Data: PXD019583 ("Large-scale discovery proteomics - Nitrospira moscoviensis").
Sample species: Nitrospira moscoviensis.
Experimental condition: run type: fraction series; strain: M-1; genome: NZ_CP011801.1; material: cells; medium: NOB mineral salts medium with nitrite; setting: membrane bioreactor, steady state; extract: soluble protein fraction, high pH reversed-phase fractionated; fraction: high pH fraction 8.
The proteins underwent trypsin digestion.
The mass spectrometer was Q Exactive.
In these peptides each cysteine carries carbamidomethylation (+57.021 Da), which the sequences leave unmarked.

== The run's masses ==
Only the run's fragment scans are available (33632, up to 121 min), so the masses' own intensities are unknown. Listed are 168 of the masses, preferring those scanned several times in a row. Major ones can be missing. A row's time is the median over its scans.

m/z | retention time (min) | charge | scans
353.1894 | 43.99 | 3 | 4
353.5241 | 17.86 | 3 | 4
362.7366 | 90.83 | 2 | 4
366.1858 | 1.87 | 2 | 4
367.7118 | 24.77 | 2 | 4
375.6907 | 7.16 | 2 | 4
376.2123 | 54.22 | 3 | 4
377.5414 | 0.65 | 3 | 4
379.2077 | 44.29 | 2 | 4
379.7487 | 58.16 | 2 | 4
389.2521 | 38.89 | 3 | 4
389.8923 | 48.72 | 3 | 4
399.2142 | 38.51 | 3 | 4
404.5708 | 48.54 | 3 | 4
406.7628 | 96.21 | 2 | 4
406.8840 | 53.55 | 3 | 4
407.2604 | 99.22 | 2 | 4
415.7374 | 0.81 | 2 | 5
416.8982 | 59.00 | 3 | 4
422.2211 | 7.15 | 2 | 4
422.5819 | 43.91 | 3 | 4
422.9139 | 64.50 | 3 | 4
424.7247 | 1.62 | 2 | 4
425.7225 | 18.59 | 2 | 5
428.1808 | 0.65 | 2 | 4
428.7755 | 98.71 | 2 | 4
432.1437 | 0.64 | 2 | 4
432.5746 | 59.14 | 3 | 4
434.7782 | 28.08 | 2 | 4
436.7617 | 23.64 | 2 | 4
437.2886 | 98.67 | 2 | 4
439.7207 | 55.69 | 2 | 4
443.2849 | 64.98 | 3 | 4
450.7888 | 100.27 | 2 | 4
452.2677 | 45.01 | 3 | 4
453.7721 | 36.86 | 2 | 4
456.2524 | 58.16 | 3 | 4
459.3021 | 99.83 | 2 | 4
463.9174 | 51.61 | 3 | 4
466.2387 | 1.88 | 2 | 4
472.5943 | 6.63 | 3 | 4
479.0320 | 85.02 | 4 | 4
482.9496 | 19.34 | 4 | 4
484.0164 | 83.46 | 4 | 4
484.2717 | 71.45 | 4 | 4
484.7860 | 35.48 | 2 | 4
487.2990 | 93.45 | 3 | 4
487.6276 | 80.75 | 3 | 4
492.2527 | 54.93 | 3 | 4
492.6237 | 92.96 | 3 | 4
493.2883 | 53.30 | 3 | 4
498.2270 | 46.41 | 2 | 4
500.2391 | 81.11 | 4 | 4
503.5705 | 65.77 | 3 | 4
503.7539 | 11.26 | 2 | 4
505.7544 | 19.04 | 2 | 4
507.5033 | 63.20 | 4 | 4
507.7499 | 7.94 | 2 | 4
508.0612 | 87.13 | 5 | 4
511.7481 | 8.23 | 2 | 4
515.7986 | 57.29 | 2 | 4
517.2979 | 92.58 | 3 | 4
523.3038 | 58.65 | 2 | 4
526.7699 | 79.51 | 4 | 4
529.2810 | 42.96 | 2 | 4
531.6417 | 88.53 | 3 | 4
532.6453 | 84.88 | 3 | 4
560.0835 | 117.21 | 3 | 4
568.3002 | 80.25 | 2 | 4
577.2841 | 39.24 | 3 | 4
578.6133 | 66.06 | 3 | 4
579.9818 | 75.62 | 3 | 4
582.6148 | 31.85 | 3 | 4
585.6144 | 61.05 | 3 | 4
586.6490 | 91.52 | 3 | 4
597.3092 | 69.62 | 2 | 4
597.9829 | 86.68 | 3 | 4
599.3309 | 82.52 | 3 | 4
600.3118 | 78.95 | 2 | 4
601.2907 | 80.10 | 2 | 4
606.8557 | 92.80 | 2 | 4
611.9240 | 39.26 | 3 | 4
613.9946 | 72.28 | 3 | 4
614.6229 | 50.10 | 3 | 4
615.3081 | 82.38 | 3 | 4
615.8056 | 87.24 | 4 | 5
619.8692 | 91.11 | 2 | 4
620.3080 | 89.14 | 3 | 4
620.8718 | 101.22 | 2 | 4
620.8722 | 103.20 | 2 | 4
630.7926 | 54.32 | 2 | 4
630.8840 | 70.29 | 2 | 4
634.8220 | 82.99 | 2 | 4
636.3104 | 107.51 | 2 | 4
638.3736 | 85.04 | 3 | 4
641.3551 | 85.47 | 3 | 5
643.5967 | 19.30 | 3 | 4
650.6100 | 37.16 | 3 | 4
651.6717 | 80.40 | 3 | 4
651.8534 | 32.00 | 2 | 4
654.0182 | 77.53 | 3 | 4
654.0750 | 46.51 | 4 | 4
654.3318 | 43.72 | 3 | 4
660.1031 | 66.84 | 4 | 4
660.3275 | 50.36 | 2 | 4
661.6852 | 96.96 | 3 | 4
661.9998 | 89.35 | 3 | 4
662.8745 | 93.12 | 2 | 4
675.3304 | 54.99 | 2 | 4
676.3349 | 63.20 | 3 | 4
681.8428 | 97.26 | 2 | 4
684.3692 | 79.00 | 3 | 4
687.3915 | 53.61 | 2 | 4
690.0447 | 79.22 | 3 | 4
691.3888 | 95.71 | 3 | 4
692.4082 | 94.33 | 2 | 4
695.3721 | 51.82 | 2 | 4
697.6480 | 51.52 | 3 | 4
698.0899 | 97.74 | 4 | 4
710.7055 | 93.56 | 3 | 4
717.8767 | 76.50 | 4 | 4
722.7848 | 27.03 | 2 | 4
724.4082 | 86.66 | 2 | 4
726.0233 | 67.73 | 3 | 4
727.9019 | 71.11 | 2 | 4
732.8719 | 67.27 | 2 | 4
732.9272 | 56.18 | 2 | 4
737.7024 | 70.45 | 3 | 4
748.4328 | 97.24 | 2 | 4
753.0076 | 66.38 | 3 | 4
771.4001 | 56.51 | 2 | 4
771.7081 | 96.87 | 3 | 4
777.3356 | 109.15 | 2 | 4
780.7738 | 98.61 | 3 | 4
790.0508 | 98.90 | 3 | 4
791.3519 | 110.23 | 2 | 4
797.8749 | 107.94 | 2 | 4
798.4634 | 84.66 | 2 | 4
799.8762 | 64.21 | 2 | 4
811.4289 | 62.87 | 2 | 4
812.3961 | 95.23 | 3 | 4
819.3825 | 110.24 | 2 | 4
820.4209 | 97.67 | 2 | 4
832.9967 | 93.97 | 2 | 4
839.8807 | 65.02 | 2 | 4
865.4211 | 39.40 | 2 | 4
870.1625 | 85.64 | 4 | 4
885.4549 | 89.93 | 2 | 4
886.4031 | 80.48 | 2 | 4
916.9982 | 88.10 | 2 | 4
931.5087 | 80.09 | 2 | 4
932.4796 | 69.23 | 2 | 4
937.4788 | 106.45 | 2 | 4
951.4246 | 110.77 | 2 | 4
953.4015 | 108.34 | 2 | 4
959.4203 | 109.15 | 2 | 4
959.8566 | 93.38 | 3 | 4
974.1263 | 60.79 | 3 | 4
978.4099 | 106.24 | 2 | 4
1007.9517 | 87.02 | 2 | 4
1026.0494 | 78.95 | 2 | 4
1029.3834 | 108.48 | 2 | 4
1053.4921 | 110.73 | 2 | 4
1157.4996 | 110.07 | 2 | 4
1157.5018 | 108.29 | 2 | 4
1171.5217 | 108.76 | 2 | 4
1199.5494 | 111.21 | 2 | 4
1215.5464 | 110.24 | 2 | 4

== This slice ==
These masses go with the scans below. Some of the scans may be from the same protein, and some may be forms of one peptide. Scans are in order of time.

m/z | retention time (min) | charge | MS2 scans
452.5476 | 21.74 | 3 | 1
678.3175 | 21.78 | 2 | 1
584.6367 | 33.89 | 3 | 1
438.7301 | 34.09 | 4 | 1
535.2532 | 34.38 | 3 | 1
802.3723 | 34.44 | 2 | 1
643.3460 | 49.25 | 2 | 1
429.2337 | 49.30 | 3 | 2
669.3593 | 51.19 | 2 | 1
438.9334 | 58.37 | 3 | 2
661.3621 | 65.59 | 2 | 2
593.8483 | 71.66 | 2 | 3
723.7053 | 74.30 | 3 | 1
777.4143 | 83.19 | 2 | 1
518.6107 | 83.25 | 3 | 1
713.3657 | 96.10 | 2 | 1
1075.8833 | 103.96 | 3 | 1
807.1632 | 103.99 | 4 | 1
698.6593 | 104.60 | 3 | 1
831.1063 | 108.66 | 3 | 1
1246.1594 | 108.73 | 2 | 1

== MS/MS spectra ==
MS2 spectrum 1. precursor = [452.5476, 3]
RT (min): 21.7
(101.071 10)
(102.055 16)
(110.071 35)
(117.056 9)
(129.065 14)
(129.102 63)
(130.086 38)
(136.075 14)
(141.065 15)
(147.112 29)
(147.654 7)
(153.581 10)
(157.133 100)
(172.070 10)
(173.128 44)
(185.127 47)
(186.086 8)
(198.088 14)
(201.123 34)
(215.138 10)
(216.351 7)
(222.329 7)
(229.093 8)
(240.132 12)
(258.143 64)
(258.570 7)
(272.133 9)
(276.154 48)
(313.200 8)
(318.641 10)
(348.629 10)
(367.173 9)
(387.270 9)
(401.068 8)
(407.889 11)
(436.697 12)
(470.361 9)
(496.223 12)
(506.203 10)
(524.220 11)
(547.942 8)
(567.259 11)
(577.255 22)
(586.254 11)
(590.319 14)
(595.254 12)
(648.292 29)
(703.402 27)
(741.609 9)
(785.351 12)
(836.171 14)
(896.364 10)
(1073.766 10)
Matched peaks: y1 +K at 147.112, y2 +E at 276.154, y4 +WD at 577.255, y5 +A at 648.292, y6 +H at 785.351, y7^2+ +S at 436.697, y12^2+ at 586.254, b2 +LA at 185.127, y1-H2O at 129.102, y1-NH3 at 130.086, y2-H2O at 258.143, a2 at 157.133, internal AG-CO at 101.071, internal AG at 129.065, internal GGG at 172.070, internal AGG at 186.086, internal GGGG at 229.093, imm. E at 102.055, imm. H at 110.071
Peptide matches: {"LAGGGGASHAWDEK": 0.99}
Protein: SGNH hydrolase-type esterase domain-containing protein (NITMOv2_0347, A0A0K2G773)

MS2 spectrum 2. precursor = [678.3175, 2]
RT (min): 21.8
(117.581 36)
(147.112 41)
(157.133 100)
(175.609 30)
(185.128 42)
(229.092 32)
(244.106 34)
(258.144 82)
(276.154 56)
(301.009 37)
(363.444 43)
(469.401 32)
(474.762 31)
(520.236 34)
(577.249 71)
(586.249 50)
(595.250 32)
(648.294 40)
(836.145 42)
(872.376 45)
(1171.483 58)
Same neutral mass as scan 1, at another charge and at about the same time. The peaks in common include that scan's b2, y1, y2, y5 and y12^2+.
Matched peaks: y1 +K at 147.112, y2 +E at 276.154, y5 +AWD at 648.294, y7 +SH at 872.376, y12^2+ at 586.249, b2 +LA at 185.128, y2-H2O at 258.144, y10-H2O^2+ at 520.236, y12-H2O^2+ at 577.249, a2 at 157.133, internal GGGG at 229.092
Peptide matches: {"LAGGGGASHAWDEK": 0.90}
Protein: SGNH hydrolase-type esterase domain-containing protein (NITMOv2_0347, A0A0K2G773)

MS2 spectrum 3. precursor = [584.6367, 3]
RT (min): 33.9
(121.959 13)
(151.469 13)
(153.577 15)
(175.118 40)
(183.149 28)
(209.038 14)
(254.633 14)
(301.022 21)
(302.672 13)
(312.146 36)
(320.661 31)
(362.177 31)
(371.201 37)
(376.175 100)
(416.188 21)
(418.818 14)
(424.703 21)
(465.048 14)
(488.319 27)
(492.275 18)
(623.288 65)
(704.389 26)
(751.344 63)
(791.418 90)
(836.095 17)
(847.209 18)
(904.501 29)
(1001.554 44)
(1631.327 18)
Matched peaks: y1 +R at 175.118, y4 +VLT at 488.319, y6 +SE at 704.389, y7 +S at 791.418, y8 +L at 904.501, y9 +P at 1001.554, b3 +RVD at 371.201, b4^2+ +H at 254.633, b5 +D at 623.288, b5^2+ at 312.146, b6 +Q at 751.344, b6^2+ at 376.175, b7^2+ +P at 424.703, y9-H2O^2+ at 492.275, b7-NH3^2+ at 416.188
Peptide matches: {"RVDHDQPLSSEVLTR": 0.99}
Protein: Putative Deoxyhypusine synthase (NITMOv2_4302, A0A0K2GII3)

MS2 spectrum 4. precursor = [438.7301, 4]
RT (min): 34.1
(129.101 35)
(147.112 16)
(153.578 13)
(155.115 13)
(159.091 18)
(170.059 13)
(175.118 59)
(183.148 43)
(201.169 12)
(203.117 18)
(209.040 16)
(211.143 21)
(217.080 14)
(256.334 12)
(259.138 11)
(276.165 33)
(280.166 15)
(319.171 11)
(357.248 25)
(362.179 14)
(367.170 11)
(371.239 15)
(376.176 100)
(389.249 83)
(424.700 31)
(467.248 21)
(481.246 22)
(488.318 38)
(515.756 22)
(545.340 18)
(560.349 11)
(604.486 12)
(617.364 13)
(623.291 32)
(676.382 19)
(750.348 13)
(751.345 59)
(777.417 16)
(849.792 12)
Same neutral mass as scan 3, at another charge and at about the same time. Shared peaks include scan 3's b5, b6, b6^2+, b7^2+, y1 and y4.
Matched peaks: y1 +R at 175.118, y2 +T at 276.165, y3 +L at 389.249, y4 +V at 488.318, y5 +E at 617.364, b5 at 623.291, b6 +Q at 751.345, b6^2+ at 376.176, b7^2+ +P at 424.700, b8^2+ +L at 481.246, y2-NH3 at 259.138, y3-H2O at 371.239, b6-H2O^2+ at 367.170, b9-H2O^2+ at 515.756, internal PL-CO at 183.148, internal PL at 211.143, internal SE at 217.080
Peptide matches: {"RVDHDQPLSSEVLTR": 0.99}
Protein: Putative Deoxyhypusine synthase (NITMOv2_4302, A0A0K2GII3)

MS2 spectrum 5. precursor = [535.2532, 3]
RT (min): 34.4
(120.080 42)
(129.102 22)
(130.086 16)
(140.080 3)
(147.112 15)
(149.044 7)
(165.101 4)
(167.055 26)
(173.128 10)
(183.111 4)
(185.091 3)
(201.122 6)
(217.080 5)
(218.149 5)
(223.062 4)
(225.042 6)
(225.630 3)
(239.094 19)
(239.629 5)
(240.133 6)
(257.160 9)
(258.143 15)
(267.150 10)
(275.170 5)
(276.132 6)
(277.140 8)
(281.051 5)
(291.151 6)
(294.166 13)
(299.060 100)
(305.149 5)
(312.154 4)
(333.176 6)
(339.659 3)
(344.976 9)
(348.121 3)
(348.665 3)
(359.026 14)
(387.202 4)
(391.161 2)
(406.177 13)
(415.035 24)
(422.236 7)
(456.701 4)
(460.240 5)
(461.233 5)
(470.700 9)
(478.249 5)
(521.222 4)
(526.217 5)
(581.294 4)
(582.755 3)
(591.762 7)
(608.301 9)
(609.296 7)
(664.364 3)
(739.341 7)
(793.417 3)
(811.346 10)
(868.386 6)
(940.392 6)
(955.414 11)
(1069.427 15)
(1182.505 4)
Matched peaks: y1 +K at 147.112, y2 +Q at 275.170, y3 +F at 422.236, y5 +EL at 664.364, b2 +HR at 294.166, b4 +PS at 478.249, b4^2+ at 239.629, b5 +M at 609.296, b5^2+ at 305.149, b6^2+ +S at 348.665, b7 +D at 811.346, b7^2+ at 406.177, b8 +E at 940.392, b8^2+ at 470.700, b9 +E at 1069.427, b10 +L at 1182.505, b10^2+ at 591.762, y1-H2O at 129.102, y1-NH3 at 130.086, y2-H2O at 257.160, y2-NH3 at 258.143, b2-NH3 at 277.140, b4-H2O at 460.240, b6-H2O^2+ at 339.659, b9-H2O^2+ at 526.217, b10-H2O^2+ at 582.755, a5 at 581.294, imm. F at 120.080
Peptide matches: {"HRPSMSDEELFQK": 0.99}
Protein: Putative Deoxyhypusine synthase (NITMOv2_4302, A0A0K2GII3)

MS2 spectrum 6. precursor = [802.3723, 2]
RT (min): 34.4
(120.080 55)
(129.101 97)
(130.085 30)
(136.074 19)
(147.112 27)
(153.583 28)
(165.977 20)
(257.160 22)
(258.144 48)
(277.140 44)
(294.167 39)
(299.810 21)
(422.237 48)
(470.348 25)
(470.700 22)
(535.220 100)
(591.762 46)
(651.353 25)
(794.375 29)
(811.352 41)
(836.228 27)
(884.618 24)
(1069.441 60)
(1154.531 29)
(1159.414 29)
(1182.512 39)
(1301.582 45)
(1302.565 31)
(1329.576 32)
The same neutral mass as scan 5, in a different charge state and at about the same time. Shared peaks include scan 5's b2, b7, b8^2+, b9, b10, b10^2+, y1 and y3.
Matched peaks: y1 +K at 147.112, y3 +FQ at 422.237, b2 +HR at 294.167, b7 at 811.352, b8^2+ +E at 470.700, b9 +E at 1069.441, b9^2+ at 535.220, b10 +L at 1182.512, b10^2+ at 591.762, b11 +F at 1329.576, y1-H2O at 129.101, y1-NH3 at 130.085, y2-H2O at 257.160, y2-NH3 at 258.144, b2-NH3 at 277.140, a11 at 1301.582, imm. F at 120.080
Peptide matches: {"HRPSMSDEELFQK": 0.90}
Protein: Putative Deoxyhypusine synthase (NITMOv2_4302, A0A0K2GII3)

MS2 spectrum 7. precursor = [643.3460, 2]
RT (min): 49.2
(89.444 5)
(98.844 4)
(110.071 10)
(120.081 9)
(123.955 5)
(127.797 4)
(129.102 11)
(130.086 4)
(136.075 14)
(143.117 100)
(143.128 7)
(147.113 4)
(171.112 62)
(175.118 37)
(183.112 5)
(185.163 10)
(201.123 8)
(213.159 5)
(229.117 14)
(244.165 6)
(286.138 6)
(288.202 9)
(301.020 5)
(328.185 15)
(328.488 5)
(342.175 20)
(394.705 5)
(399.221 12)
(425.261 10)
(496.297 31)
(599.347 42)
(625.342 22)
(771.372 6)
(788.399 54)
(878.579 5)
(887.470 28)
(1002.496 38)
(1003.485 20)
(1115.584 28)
Matched peaks: y1 +R at 175.118, y2 +I at 288.202, y3 +H at 425.261, y4 +A at 496.297, y5 +E at 625.342, y6 +Y at 788.399, y6^2+ at 394.705, y7 +V at 887.470, y8 +D at 1002.496, y9 +L at 1115.584, b2 +AV at 171.112, b4 +LD at 399.221, y6-NH3 at 771.372, a2 at 143.117, internal VL-CO at 185.163, internal LD-CO at 201.123, internal VL at 213.159, internal LD at 229.117, internal VLD at 328.185, imm. H at 110.071, imm. Y at 136.075
Peptide matches: {"AVLDVYEAHIR": 0.99}
Protein: SGNH hydrolase-type esterase domain-containing protein (NITMOv2_0347, A0A0K2G773)

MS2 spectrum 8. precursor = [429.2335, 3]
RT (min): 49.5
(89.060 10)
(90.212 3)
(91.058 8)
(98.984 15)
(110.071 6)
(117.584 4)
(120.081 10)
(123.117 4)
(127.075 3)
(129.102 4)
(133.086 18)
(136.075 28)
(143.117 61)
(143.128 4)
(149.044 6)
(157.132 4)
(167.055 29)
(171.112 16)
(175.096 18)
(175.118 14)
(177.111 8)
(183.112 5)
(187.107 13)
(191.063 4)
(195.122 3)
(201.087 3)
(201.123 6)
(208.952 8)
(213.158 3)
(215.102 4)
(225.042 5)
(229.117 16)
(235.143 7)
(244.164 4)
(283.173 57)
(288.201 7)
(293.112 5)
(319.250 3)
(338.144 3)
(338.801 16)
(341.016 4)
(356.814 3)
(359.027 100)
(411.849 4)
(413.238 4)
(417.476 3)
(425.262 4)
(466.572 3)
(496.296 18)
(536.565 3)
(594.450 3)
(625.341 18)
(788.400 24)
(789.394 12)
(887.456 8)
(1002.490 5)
Same neutral mass as scan 7, in a different charge state and at about the same time. Shared peaks include scan 7's y1, y2, y3, y4, y5, y6, y7 and y8.
Matched peaks: y1 +R at 175.118, y2 +I at 288.201, y3 +H at 425.262, y4 +A at 496.296, y5 +E at 625.341, y6 +Y at 788.400, y7 +V at 887.456, y8 +D at 1002.490, b2 +AV at 171.112, a2 at 143.117, internal EAH at 338.144, imm. H at 110.071, imm. Y at 136.075
Peptide matches: {"AVLDVYEAHIR": 0.99}
Protein: SGNH hydrolase-type esterase domain-containing protein (NITMOv2_0347, A0A0K2G773)

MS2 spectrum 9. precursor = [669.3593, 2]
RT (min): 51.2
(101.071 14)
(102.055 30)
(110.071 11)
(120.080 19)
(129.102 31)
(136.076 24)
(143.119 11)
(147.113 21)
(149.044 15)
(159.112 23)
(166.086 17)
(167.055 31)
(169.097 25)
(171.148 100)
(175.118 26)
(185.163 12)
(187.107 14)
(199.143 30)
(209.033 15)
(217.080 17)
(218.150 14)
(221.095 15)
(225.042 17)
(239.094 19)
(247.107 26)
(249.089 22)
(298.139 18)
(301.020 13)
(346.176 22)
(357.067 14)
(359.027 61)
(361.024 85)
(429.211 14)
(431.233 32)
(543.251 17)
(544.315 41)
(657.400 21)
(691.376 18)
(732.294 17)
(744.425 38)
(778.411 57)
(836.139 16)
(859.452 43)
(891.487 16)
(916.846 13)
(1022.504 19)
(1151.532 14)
Matched peaks: y1 +K at 147.113, y2 +A at 218.150, y7 at 691.376, y8 +S at 778.411, y9 +L at 891.487, b2 +VV at 199.143, b3 +M[+15.9949] at 346.176, y1-H2O at 129.102, b4-H2O at 429.211, a2 at 171.148
Peptide matches: {"VVM[+15.9949]TLSGAMTIAK": 0.99}
Protein: Putative Deoxyhypusine synthase (NITMOv2_4302, A0A0K2GII3)

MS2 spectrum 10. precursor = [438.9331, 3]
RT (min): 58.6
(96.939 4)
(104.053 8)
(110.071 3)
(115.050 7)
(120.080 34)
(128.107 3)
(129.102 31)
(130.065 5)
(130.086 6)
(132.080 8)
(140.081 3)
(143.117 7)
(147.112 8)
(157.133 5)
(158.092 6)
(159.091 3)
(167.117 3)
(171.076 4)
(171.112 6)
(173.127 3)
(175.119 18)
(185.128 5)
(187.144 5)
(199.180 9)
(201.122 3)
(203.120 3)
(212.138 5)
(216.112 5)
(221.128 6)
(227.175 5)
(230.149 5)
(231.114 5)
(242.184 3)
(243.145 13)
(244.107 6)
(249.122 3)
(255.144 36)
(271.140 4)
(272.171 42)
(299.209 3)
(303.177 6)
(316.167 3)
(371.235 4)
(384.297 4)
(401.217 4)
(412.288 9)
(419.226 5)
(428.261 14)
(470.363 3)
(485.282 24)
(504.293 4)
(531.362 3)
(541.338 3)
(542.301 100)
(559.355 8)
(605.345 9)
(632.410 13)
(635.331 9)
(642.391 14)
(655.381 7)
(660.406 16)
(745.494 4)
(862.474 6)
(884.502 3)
Matched peaks: y1 +R at 175.119, y2 +P at 272.171, y3 +V at 371.235, y4 +G at 428.261, y5 +G at 485.282, y5^2+ at 243.145, y6 +G at 542.301, y7 +I at 655.381, b2 +KL at 242.184, b3 +G at 299.209, b4 +I at 412.288, b5 +F at 559.355, b6 +T at 660.406, y1-NH3 at 158.092, y2-NH3 at 255.144, b6-H2O at 642.391, a4 at 384.297, a5 at 531.362, a6 at 632.410, internal GG at 115.050, internal LG-CO at 143.117, internal LG at 171.112, internal FT-CO at 221.128, internal FT-H2O at 231.114, internal FT at 249.122, internal GGGV at 271.140, internal GIFT at 419.226, imm. F at 120.080
Peptide matches: {"KLGIFTIGGGVPR": 0.99}
Protein: Putative Deoxyhypusine synthase (NITMOv2_4302, A0A0K2GII3)

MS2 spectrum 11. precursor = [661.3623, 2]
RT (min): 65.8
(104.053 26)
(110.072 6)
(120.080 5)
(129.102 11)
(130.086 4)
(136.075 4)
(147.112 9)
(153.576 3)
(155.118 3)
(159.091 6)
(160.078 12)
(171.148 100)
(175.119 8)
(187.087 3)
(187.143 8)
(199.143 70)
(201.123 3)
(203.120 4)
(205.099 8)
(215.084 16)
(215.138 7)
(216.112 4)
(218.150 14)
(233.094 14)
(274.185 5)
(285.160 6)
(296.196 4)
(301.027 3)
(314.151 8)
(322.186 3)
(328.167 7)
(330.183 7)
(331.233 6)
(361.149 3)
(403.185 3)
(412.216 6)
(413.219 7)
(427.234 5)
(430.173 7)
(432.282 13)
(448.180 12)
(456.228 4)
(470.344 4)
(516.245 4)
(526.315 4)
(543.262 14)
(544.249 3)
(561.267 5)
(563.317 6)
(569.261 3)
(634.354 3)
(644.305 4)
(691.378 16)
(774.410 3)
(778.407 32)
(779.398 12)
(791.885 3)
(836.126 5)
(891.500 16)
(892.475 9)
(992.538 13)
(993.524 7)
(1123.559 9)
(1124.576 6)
Compared with scan 9, the neutral mass is about 15.99 Da lighter. Shared peaks include scan 9's b2, y1, y2, y7, y8 and y9. Shifted by that mass: scan 9's b3 to 330.183.
Matched peaks: y1 +K at 147.112, y2 +A at 218.150, y3 +I at 331.233, y4 +T at 432.282, y5 +M at 563.317, y6 +A at 634.354, y7 +G at 691.378, y8 +S at 778.407, y9 +L at 891.500, y10 +T at 992.538, b2 +VV at 199.143, b3 +M at 330.183, y1-H2O at 129.102, y1-NH3 at 130.086, y2-NH3 at 201.123, b4-H2O at 413.219, a2 at 171.148, internal TL-CO at 187.143, internal MT-CO at 205.099, internal MT-H2O at 215.084, internal TL at 215.138, internal MT at 233.094, internal GAMT at 361.149, imm. M at 104.053
Peptide matches: {"VVMTLSGAMTIAK": 0.99}
Protein: Putative Deoxyhypusine synthase (NITMOv2_4302, A0A0K2GII3)

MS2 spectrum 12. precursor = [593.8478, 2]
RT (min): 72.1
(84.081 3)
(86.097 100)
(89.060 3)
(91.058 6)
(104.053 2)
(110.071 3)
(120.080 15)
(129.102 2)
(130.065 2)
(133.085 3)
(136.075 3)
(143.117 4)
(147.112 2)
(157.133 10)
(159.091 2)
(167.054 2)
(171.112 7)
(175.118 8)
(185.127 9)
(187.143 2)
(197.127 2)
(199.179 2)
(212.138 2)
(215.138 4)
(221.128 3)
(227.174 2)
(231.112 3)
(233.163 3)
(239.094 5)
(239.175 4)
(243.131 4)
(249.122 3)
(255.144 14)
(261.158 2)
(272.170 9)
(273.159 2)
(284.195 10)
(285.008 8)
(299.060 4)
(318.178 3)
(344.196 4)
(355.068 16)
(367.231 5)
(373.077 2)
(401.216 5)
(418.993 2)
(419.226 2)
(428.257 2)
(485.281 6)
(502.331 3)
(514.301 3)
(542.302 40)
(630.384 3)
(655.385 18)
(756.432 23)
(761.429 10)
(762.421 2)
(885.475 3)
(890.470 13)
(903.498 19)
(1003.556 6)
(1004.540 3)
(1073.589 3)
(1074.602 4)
Relative to scan 10, this peptide measures about 128.10 Da lighter. Recurring here: that scan's y1, y2, y4, y5, y6 and y7. Moved by the same mass: scan 10's b3 to 171.112 (b2 here), b4 to 284.195 (b3 here).
Matched peaks: y1 +R at 175.118, y2 +P at 272.170, y4 +GV at 428.257, y5 +G at 485.281, y6 +G at 542.302, y7 +I at 655.385, y8 +T at 756.432, y9 +F at 903.498, b2 +LG at 171.112, b3 +I at 284.195, y2-NH3 at 255.144, b5-H2O at 514.301, a2 at 143.117, internal TI-CO at 187.143, internal VP at 197.127, internal TI at 215.138, internal FT-CO at 221.128, internal FT-H2O at 231.112, internal IF-CO at 233.163, internal FT at 249.122, internal IF at 261.158, internal GIF at 318.178, internal GIFT at 419.226, imm. L/I at 86.097, imm. F at 120.080
Peptide matches: {"LGIFTIGGGVPR": 0.99}
Protein: Putative Deoxyhypusine synthase (NITMOv2_4302, A0A0K2GII3)

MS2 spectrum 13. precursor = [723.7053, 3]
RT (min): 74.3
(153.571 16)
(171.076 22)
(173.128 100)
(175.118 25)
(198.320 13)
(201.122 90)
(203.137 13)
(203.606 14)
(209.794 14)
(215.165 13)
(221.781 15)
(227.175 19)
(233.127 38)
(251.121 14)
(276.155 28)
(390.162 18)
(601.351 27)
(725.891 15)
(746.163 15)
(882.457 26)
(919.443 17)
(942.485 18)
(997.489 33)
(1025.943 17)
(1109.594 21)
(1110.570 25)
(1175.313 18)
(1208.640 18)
Matched peaks: y1 +R at 175.118, y5 at 601.351, y8 +GHS at 882.457, y9 +N[+0.9840] at 997.489, y10 +I at 1110.570, b2 +TV at 201.122, y16-H2O^2+ at 919.443, a2 at 173.128, internal II at 227.175, internal PYE at 390.162
Peptide matches: {"TVLPYEQDIIN[+0.9840]GHSPVMVR": 0.75, "none of these": 0.25}
Protein: SGNH hydrolase-type esterase domain-containing protein (NITMOv2_0347, A0A0K2G773), if the peptide is right

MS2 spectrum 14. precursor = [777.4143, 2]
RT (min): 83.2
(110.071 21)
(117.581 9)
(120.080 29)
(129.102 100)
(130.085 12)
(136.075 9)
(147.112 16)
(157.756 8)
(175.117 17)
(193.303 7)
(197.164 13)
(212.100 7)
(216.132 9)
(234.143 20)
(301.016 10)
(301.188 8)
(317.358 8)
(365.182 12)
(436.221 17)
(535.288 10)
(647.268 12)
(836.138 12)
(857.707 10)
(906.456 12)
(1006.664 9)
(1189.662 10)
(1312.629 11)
Matched peaks: y1 +K at 147.112, y2 +S at 234.143, y3 +M at 365.182, y4 +A at 436.221, y5 +V at 535.288, y12 at 1312.629, b8 at 906.456, b11 +LVA at 1189.662, y1-H2O at 129.102, y1-NH3 at 130.085, y2-H2O at 216.132, imm. F at 120.080
Peptide matches: {"KISSFDDLLVAMSK": 0.99}
Protein: Putative Deoxyhypusine synthase (NITMOv2_4302, A0A0K2GII3)

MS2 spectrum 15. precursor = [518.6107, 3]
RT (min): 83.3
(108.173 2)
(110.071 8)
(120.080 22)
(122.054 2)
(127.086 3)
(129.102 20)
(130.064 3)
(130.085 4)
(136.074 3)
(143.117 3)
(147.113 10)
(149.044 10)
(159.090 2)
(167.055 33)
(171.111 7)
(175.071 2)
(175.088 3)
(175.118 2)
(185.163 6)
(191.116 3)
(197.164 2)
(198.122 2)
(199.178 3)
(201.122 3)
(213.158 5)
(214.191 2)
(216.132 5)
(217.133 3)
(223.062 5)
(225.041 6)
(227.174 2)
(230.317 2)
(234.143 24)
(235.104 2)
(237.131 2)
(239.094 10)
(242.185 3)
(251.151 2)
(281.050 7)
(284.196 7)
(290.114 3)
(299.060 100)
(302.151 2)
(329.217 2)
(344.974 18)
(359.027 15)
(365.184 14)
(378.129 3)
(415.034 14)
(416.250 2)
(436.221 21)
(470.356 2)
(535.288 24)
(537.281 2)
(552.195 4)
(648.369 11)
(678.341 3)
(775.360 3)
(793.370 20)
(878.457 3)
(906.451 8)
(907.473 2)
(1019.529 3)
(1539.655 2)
The same neutral mass as scan 14, in a different charge state and at about the same time. The peaks in common include scan 14's b8, y1, y2, y3, y4 and y5.
Matched peaks: y1 +K at 147.113, y2 +S at 234.143, y3 +M at 365.184, y4 +A at 436.221, y5 +V at 535.288, y6 +L at 648.369, b2 +KI at 242.185, b3 +S at 329.217, b4 +S at 416.250, b6 +FD at 678.341, b7 +D at 793.370, b8 +L at 906.451, b9 +L at 1019.529, y1-H2O at 129.102, y1-NH3 at 130.085, y2-H2O at 216.132, b7-H2O at 775.360, a2 at 214.191, a8 at 878.457, internal LVA at 284.196, internal AMS at 290.114, internal VAM at 302.151, internal FDD at 378.129, imm. F at 120.080
Peptide matches: {"KISSFDDLLVAMSK": 0.99}
Protein: Putative Deoxyhypusine synthase (NITMOv2_4302, A0A0K2GII3)

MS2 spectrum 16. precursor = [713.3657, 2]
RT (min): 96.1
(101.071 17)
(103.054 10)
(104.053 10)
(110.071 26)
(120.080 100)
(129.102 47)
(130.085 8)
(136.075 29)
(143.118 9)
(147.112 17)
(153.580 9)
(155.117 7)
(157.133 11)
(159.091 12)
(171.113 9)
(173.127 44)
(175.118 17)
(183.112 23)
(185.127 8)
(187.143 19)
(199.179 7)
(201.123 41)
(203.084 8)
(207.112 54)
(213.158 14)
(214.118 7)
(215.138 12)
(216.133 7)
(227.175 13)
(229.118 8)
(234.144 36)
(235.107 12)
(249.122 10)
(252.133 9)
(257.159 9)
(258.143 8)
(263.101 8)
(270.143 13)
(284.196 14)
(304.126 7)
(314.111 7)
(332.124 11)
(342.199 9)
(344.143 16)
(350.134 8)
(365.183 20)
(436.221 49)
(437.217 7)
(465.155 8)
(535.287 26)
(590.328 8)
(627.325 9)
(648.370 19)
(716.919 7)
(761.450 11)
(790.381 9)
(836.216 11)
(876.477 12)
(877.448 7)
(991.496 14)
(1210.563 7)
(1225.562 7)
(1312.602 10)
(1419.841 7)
Against scan 15, the neutral mass is about 128.09 Da lighter. Shared peaks include scan 15's y1, y2, y3, y4, y5 and y6. Moved by the same mass: that scan's b3 to 201.123 (b2 here).
Matched peaks: y1 +K at 147.112, y2 +S at 234.144, y3 +M at 365.183, y4 +A at 436.221, y5 +V at 535.287, y6 +L at 648.370, y7 +L at 761.450, y8 +D at 876.477, y9 +D at 991.496, b2 +IS at 201.123, y1-H2O at 129.102, y1-NH3 at 130.085, y2-H2O at 216.133, b2-H2O at 183.112, b3-H2O at 270.143, a2 at 173.127, internal VA-CO at 143.118, internal VA at 171.113, internal LL-CO at 199.179, internal AM at 203.084, internal SF-CO at 207.112, internal LV at 213.158, internal LL at 227.175, internal DL at 229.118, internal SF at 235.107, internal FD at 263.101, internal LVA at 284.196, internal SFD-H2O at 332.124, internal DLL at 342.199, internal DDL at 344.143, internal SFD at 350.134, imm. M at 104.053, imm. F at 120.080
Peptide matches: {"ISSFDDLLVAMSK": 0.99}
Protein: Putative Deoxyhypusine synthase (NITMOv2_4302, A0A0K2GII3)

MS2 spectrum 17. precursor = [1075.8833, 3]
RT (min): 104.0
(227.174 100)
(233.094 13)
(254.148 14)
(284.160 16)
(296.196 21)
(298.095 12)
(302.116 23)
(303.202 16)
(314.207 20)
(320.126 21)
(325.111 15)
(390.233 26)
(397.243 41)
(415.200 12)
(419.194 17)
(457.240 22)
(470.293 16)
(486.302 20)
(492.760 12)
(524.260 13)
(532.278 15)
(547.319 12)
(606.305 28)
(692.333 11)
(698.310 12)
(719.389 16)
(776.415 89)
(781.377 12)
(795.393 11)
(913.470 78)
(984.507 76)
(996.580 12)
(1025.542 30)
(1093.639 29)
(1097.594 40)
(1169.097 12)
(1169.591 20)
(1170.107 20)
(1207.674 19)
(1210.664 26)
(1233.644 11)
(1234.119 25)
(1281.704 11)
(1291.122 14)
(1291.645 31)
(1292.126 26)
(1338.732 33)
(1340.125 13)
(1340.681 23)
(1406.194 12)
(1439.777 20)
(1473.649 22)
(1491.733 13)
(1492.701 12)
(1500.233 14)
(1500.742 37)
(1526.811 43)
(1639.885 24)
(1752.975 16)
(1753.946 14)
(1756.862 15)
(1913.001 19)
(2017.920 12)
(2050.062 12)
Matched peaks: y3 +VGK at 303.202, y4 +S at 390.233, y6 +SE at 606.305, y7 +L at 719.389, y8 +G at 776.415, y9 +H at 913.470, y9^2+ at 457.240, y10 +A at 984.507, y10^2+ at 492.760, y11 +I at 1097.594, y12 +L at 1210.664, y13 +A at 1281.704, y14 +G at 1338.732, y15 +T at 1439.777, y16 +S at 1526.811, y17 +I at 1639.885, y18 +I at 1752.975, y19 +C at 1913.001, y20 +H at 2050.062, y20^2+ at 1025.542, y23^2+ +GMV at 1169.097, y25^2+ +DE at 1291.122, y26^2+ +V at 1340.681, y27^2+ +M at 1406.194, y29^2+ +ST at 1500.233, b2 +II at 227.174, b3 +S at 314.207, b13 at 1473.649, y29-NH3^2+ at 1491.733, b3-H2O at 296.196, b4-H2O at 397.243, internal TM at 233.094, internal HC at 298.095, internal STM-H2O at 302.116, internal STM at 320.126, internal STMV at 419.194, internal HCII at 524.260, y23^2+ M+1 at 1169.591, y29^2+ M+1 at 1500.742
Peptide matches: {"IISTMVDEGMVHCIISTGALIAHGLSESVGK": 0.90}
Protein: Putative Deoxyhypusine synthase (NITMOv2_4302, A0A0K2GII3)

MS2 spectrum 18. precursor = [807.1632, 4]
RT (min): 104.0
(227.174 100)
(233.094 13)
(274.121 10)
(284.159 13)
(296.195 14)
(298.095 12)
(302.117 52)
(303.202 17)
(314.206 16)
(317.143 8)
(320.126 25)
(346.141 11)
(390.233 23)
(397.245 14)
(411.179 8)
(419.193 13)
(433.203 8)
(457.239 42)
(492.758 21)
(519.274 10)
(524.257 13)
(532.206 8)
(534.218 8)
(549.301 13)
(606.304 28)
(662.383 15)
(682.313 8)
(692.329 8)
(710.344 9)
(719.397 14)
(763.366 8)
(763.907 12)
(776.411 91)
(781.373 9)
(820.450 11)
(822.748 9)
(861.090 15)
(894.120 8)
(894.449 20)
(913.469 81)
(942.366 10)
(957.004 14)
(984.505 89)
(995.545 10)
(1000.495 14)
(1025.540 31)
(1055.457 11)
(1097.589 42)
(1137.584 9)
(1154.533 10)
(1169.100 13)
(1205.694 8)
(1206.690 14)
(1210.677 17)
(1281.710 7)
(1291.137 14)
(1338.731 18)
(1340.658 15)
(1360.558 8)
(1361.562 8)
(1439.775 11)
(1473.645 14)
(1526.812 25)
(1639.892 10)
The same neutral mass as scan 17, at another charge and at about the same time. Shared peaks include that scan's y14, y15, y16, y17, y20^2+, y23^2+, y25^2+ and y26^2+.
Matched peaks: y3 +VGK at 303.202, y4 +S at 390.233, y5 +E at 519.274, y6 +S at 606.304, y7 +L at 719.397, y8 +G at 776.411, y9 +H at 913.469, y9^2+ at 457.239, y10 +A at 984.505, y10^2+ at 492.758, y11 +I at 1097.589, y11^2+ at 549.301, y12 +L at 1210.677, y13 +A at 1281.710, y14 +G at 1338.731, y15 +T at 1439.775, y16 +S at 1526.812, y16^2+ at 763.907, y17 +I at 1639.892, y17^2+ at 820.450, y19^2+ +CI at 957.004, y20^2+ +H at 1025.540, y23^2+ +GMV at 1169.100, y24^3+ +E at 822.748, y25^2+ +D at 1291.137, y25^3+ at 861.090, y26^2+ +V at 1340.658, y26^3+ at 894.120, y29^3+ +STM at 1000.495, b2 +II at 227.174, b3 +S at 314.206, b13 at 1473.645, b3-H2O at 296.195, b4-H2O at 397.245, internal TM at 233.094, internal CI at 274.121, internal HC at 298.095, internal STM-H2O at 302.117, internal STGA at 317.143, internal STM at 320.126, internal MVD at 346.141, internal HCI at 411.179, internal STMV at 419.193, y26^3+ M+1 at 894.449
Peptide matches: {"IISTMVDEGMVHCIISTGALIAHGLSESVGK": 0.99}
Protein: Putative Deoxyhypusine synthase (NITMOv2_4302, A0A0K2GII3)

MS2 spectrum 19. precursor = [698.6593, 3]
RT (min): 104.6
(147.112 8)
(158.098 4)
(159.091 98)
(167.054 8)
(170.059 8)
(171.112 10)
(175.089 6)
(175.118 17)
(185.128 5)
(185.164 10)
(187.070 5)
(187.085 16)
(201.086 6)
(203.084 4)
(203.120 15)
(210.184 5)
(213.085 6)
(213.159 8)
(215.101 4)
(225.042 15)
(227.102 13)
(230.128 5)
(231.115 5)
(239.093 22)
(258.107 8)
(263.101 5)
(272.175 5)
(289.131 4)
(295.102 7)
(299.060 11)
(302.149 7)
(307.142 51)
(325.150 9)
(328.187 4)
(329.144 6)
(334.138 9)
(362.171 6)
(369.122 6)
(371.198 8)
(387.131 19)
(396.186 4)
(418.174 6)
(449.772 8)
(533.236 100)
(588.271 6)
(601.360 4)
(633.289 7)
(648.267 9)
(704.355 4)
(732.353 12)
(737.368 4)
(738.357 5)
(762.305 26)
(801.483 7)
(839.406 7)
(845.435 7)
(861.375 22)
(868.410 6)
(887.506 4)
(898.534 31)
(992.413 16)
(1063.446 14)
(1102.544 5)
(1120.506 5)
Matched peaks: y1 +K at 147.112, y2 +C at 307.142, y4 +PE at 533.236, y5 +D at 648.267, y6 +N at 762.305, y7 +V at 861.375, y8 +M at 992.413, y9 +A at 1063.446, b2 +LG at 171.112, b6 at 633.289, b7 +V at 732.353, b8 +L at 845.435, b10 +WA at 1102.544, y2-H2O at 289.131, y3-H2O at 418.174, a7 at 704.355, internal AM-CO at 175.089, internal VL-CO at 185.164, internal GE at 187.070, internal EA at 201.086, internal AM at 203.084, internal MV-CO at 203.120, internal DP at 213.085, internal VL at 213.159, internal DV at 215.101, internal PE at 227.102, internal MV at 231.115, internal GEA at 258.107, internal FD at 263.101, internal AMV at 302.149, internal DVL at 328.187, internal VND at 329.144, internal AFD at 334.138, internal FDV at 362.171, internal PEC-H2O at 369.122, internal PEC at 387.131, imm. W at 159.091
Peptide matches: {"LGEAFDVLWAMVNDPECK": 0.99}
Protein: Putative Deoxyhypusine synthase (NITMOv2_4302, A0A0K2GII3)

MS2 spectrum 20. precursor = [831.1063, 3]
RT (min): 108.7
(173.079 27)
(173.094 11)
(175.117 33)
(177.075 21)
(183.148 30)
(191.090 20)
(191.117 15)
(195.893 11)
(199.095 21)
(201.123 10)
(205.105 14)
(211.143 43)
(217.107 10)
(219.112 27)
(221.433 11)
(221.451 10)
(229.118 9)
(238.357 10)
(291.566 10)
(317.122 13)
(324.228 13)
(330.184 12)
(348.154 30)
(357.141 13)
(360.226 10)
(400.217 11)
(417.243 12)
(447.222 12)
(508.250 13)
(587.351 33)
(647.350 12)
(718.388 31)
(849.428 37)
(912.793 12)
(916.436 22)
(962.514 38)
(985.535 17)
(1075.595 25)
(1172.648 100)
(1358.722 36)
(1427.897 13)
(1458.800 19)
Matched peaks: y1 +R at 175.117, y3 +LE at 417.243, y5 +GL at 587.351, y6 +M at 718.388, y7 +M at 849.428, y8 +L at 962.514, y9 +L at 1075.595, y10 +P at 1172.648, y11 +W at 1358.722, b2 +FA at 219.112, b3 +E at 348.154, b4 +V at 447.222, y3-NH3 at 400.217, b9-H2O at 916.436, a2 at 191.117, internal PL-CO at 183.148, internal LS at 201.123, internal PL at 211.143, internal EV at 229.118, internal PLL at 324.228
Peptide matches: {"FAEVLSDATVVWPLLMMGLLER at M+1": 0.99}
Protein: Putative Deoxyhypusine synthase (NITMOv2_4302, A0A0K2GII3)

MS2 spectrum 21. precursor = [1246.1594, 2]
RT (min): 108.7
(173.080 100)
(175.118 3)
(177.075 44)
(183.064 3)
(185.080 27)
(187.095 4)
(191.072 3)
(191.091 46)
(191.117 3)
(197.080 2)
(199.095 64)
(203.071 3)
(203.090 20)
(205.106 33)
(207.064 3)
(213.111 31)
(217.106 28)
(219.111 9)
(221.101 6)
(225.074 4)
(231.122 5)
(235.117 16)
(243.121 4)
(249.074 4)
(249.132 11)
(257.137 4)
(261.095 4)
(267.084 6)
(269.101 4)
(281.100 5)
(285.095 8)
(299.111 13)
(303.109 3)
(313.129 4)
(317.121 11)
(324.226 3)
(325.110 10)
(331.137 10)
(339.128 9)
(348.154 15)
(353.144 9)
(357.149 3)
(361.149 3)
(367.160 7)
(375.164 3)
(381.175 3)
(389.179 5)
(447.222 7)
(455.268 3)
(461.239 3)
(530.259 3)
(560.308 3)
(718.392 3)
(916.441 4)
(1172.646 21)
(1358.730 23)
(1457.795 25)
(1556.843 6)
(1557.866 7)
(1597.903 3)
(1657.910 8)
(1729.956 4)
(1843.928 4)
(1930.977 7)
Matched peaks: y1 +R at 175.118, y6 at 718.392, y10 at 1172.646, y11 +W at 1358.730, y12 +V at 1457.795, y13 +V at 1556.843, y14 +T at 1657.910, y17 +SDA at 1930.977, b2 +FA at 219.111, b3 +E at 348.154, b4 +V at 447.222, b5 +L at 560.308, b9-H2O at 916.441, a2 at 191.117
Peptide matches: {"FAEVLSDATVVWPLLMMGLLER at M+1": 0.99}
Protein: Putative Deoxyhypusine synthase (NITMOv2_4302, A0A0K2GII3)

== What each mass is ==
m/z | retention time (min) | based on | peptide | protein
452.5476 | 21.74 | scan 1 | LAGGGGASHAWDEK | SGNH hydrolase-type esterase domain-containing protein (A0A0K2G773)
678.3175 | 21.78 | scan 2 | LAGGGGASHAWDEK | SGNH hydrolase-type esterase domain-containing protein (A0A0K2G773)
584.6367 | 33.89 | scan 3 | RVDHDQPLSSEVLTR | Putative Deoxyhypusine synthase (A0A0K2GII3)
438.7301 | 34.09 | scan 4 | RVDHDQPLSSEVLTR | Putative Deoxyhypusine synthase (A0A0K2GII3)
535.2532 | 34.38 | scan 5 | HRPSMSDEELFQK | Putative Deoxyhypusine synthase (A0A0K2GII3)
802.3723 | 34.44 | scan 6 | HRPSMSDEELFQK | Putative Deoxyhypusine synthase (A0A0K2GII3)
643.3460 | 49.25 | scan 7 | AVLDVYEAHIR | SGNH hydrolase-type esterase domain-containing protein (A0A0K2G773)
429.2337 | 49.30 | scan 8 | AVLDVYEAHIR | SGNH hydrolase-type esterase domain-containing protein (A0A0K2G773)
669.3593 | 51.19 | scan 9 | VVM[+15.9949]TLSGAMTIAK | Putative Deoxyhypusine synthase (A0A0K2GII3)
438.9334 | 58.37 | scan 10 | KLGIFTIGGGVPR | Putative Deoxyhypusine synthase (A0A0K2GII3)
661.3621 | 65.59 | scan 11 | VVMTLSGAMTIAK | Putative Deoxyhypusine synthase (A0A0K2GII3)
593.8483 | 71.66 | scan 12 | LGIFTIGGGVPR | Putative Deoxyhypusine synthase (A0A0K2GII3)
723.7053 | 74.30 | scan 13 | TVLPYEQDIIN[+0.9840]GHSPVMVR (uncertain) | SGNH hydrolase-type esterase domain-containing protein (A0A0K2G773), if the peptide is right
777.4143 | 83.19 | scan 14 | KISSFDDLLVAMSK | Putative Deoxyhypusine synthase (A0A0K2GII3)
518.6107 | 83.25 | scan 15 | KISSFDDLLVAMSK | Putative Deoxyhypusine synthase (A0A0K2GII3)
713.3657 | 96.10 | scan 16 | ISSFDDLLVAMSK | Putative Deoxyhypusine synthase (A0A0K2GII3)
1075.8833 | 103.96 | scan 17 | IISTMVDEGMVHCIISTGALIAHGLSESVGK | Putative Deoxyhypusine synthase (A0A0K2GII3)
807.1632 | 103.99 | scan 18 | IISTMVDEGMVHCIISTGALIAHGLSESVGK | Putative Deoxyhypusine synthase (A0A0K2GII3)
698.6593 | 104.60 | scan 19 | LGEAFDVLWAMVNDPECK | Putative Deoxyhypusine synthase (A0A0K2GII3)
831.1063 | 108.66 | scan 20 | FAEVLSDATVVWPLLMMGLLER at M+1 | Putative Deoxyhypusine synthase (A0A0K2GII3)
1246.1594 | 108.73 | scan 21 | FAEVLSDATVVWPLLMMGLLER at M+1 | Putative Deoxyhypusine synthase (A0A0K2GII3)

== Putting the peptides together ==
- Scans 1, 2, 7 and 8: 2 peptides of SGNH hydrolase-type esterase domain-containing protein (NITMOv2_0347, A0A0K2G773). These scans cover residues 242-255 and 266-276 of its 397 residues. Scan 13 may belong here too.
- Scans 3, 4, 5, 6, 9, 10, 11, 12, 14, 15, 16, 17, 18, 19, 20 and 21: 10 peptides of Putative Deoxyhypusine synthase (NITMOv2_4302, A0A0K2GII3). These scans cover residues 24-37, 45-75, 79-109, 114-126, 154-168, 261-273 and 338-359 of its 368 residues.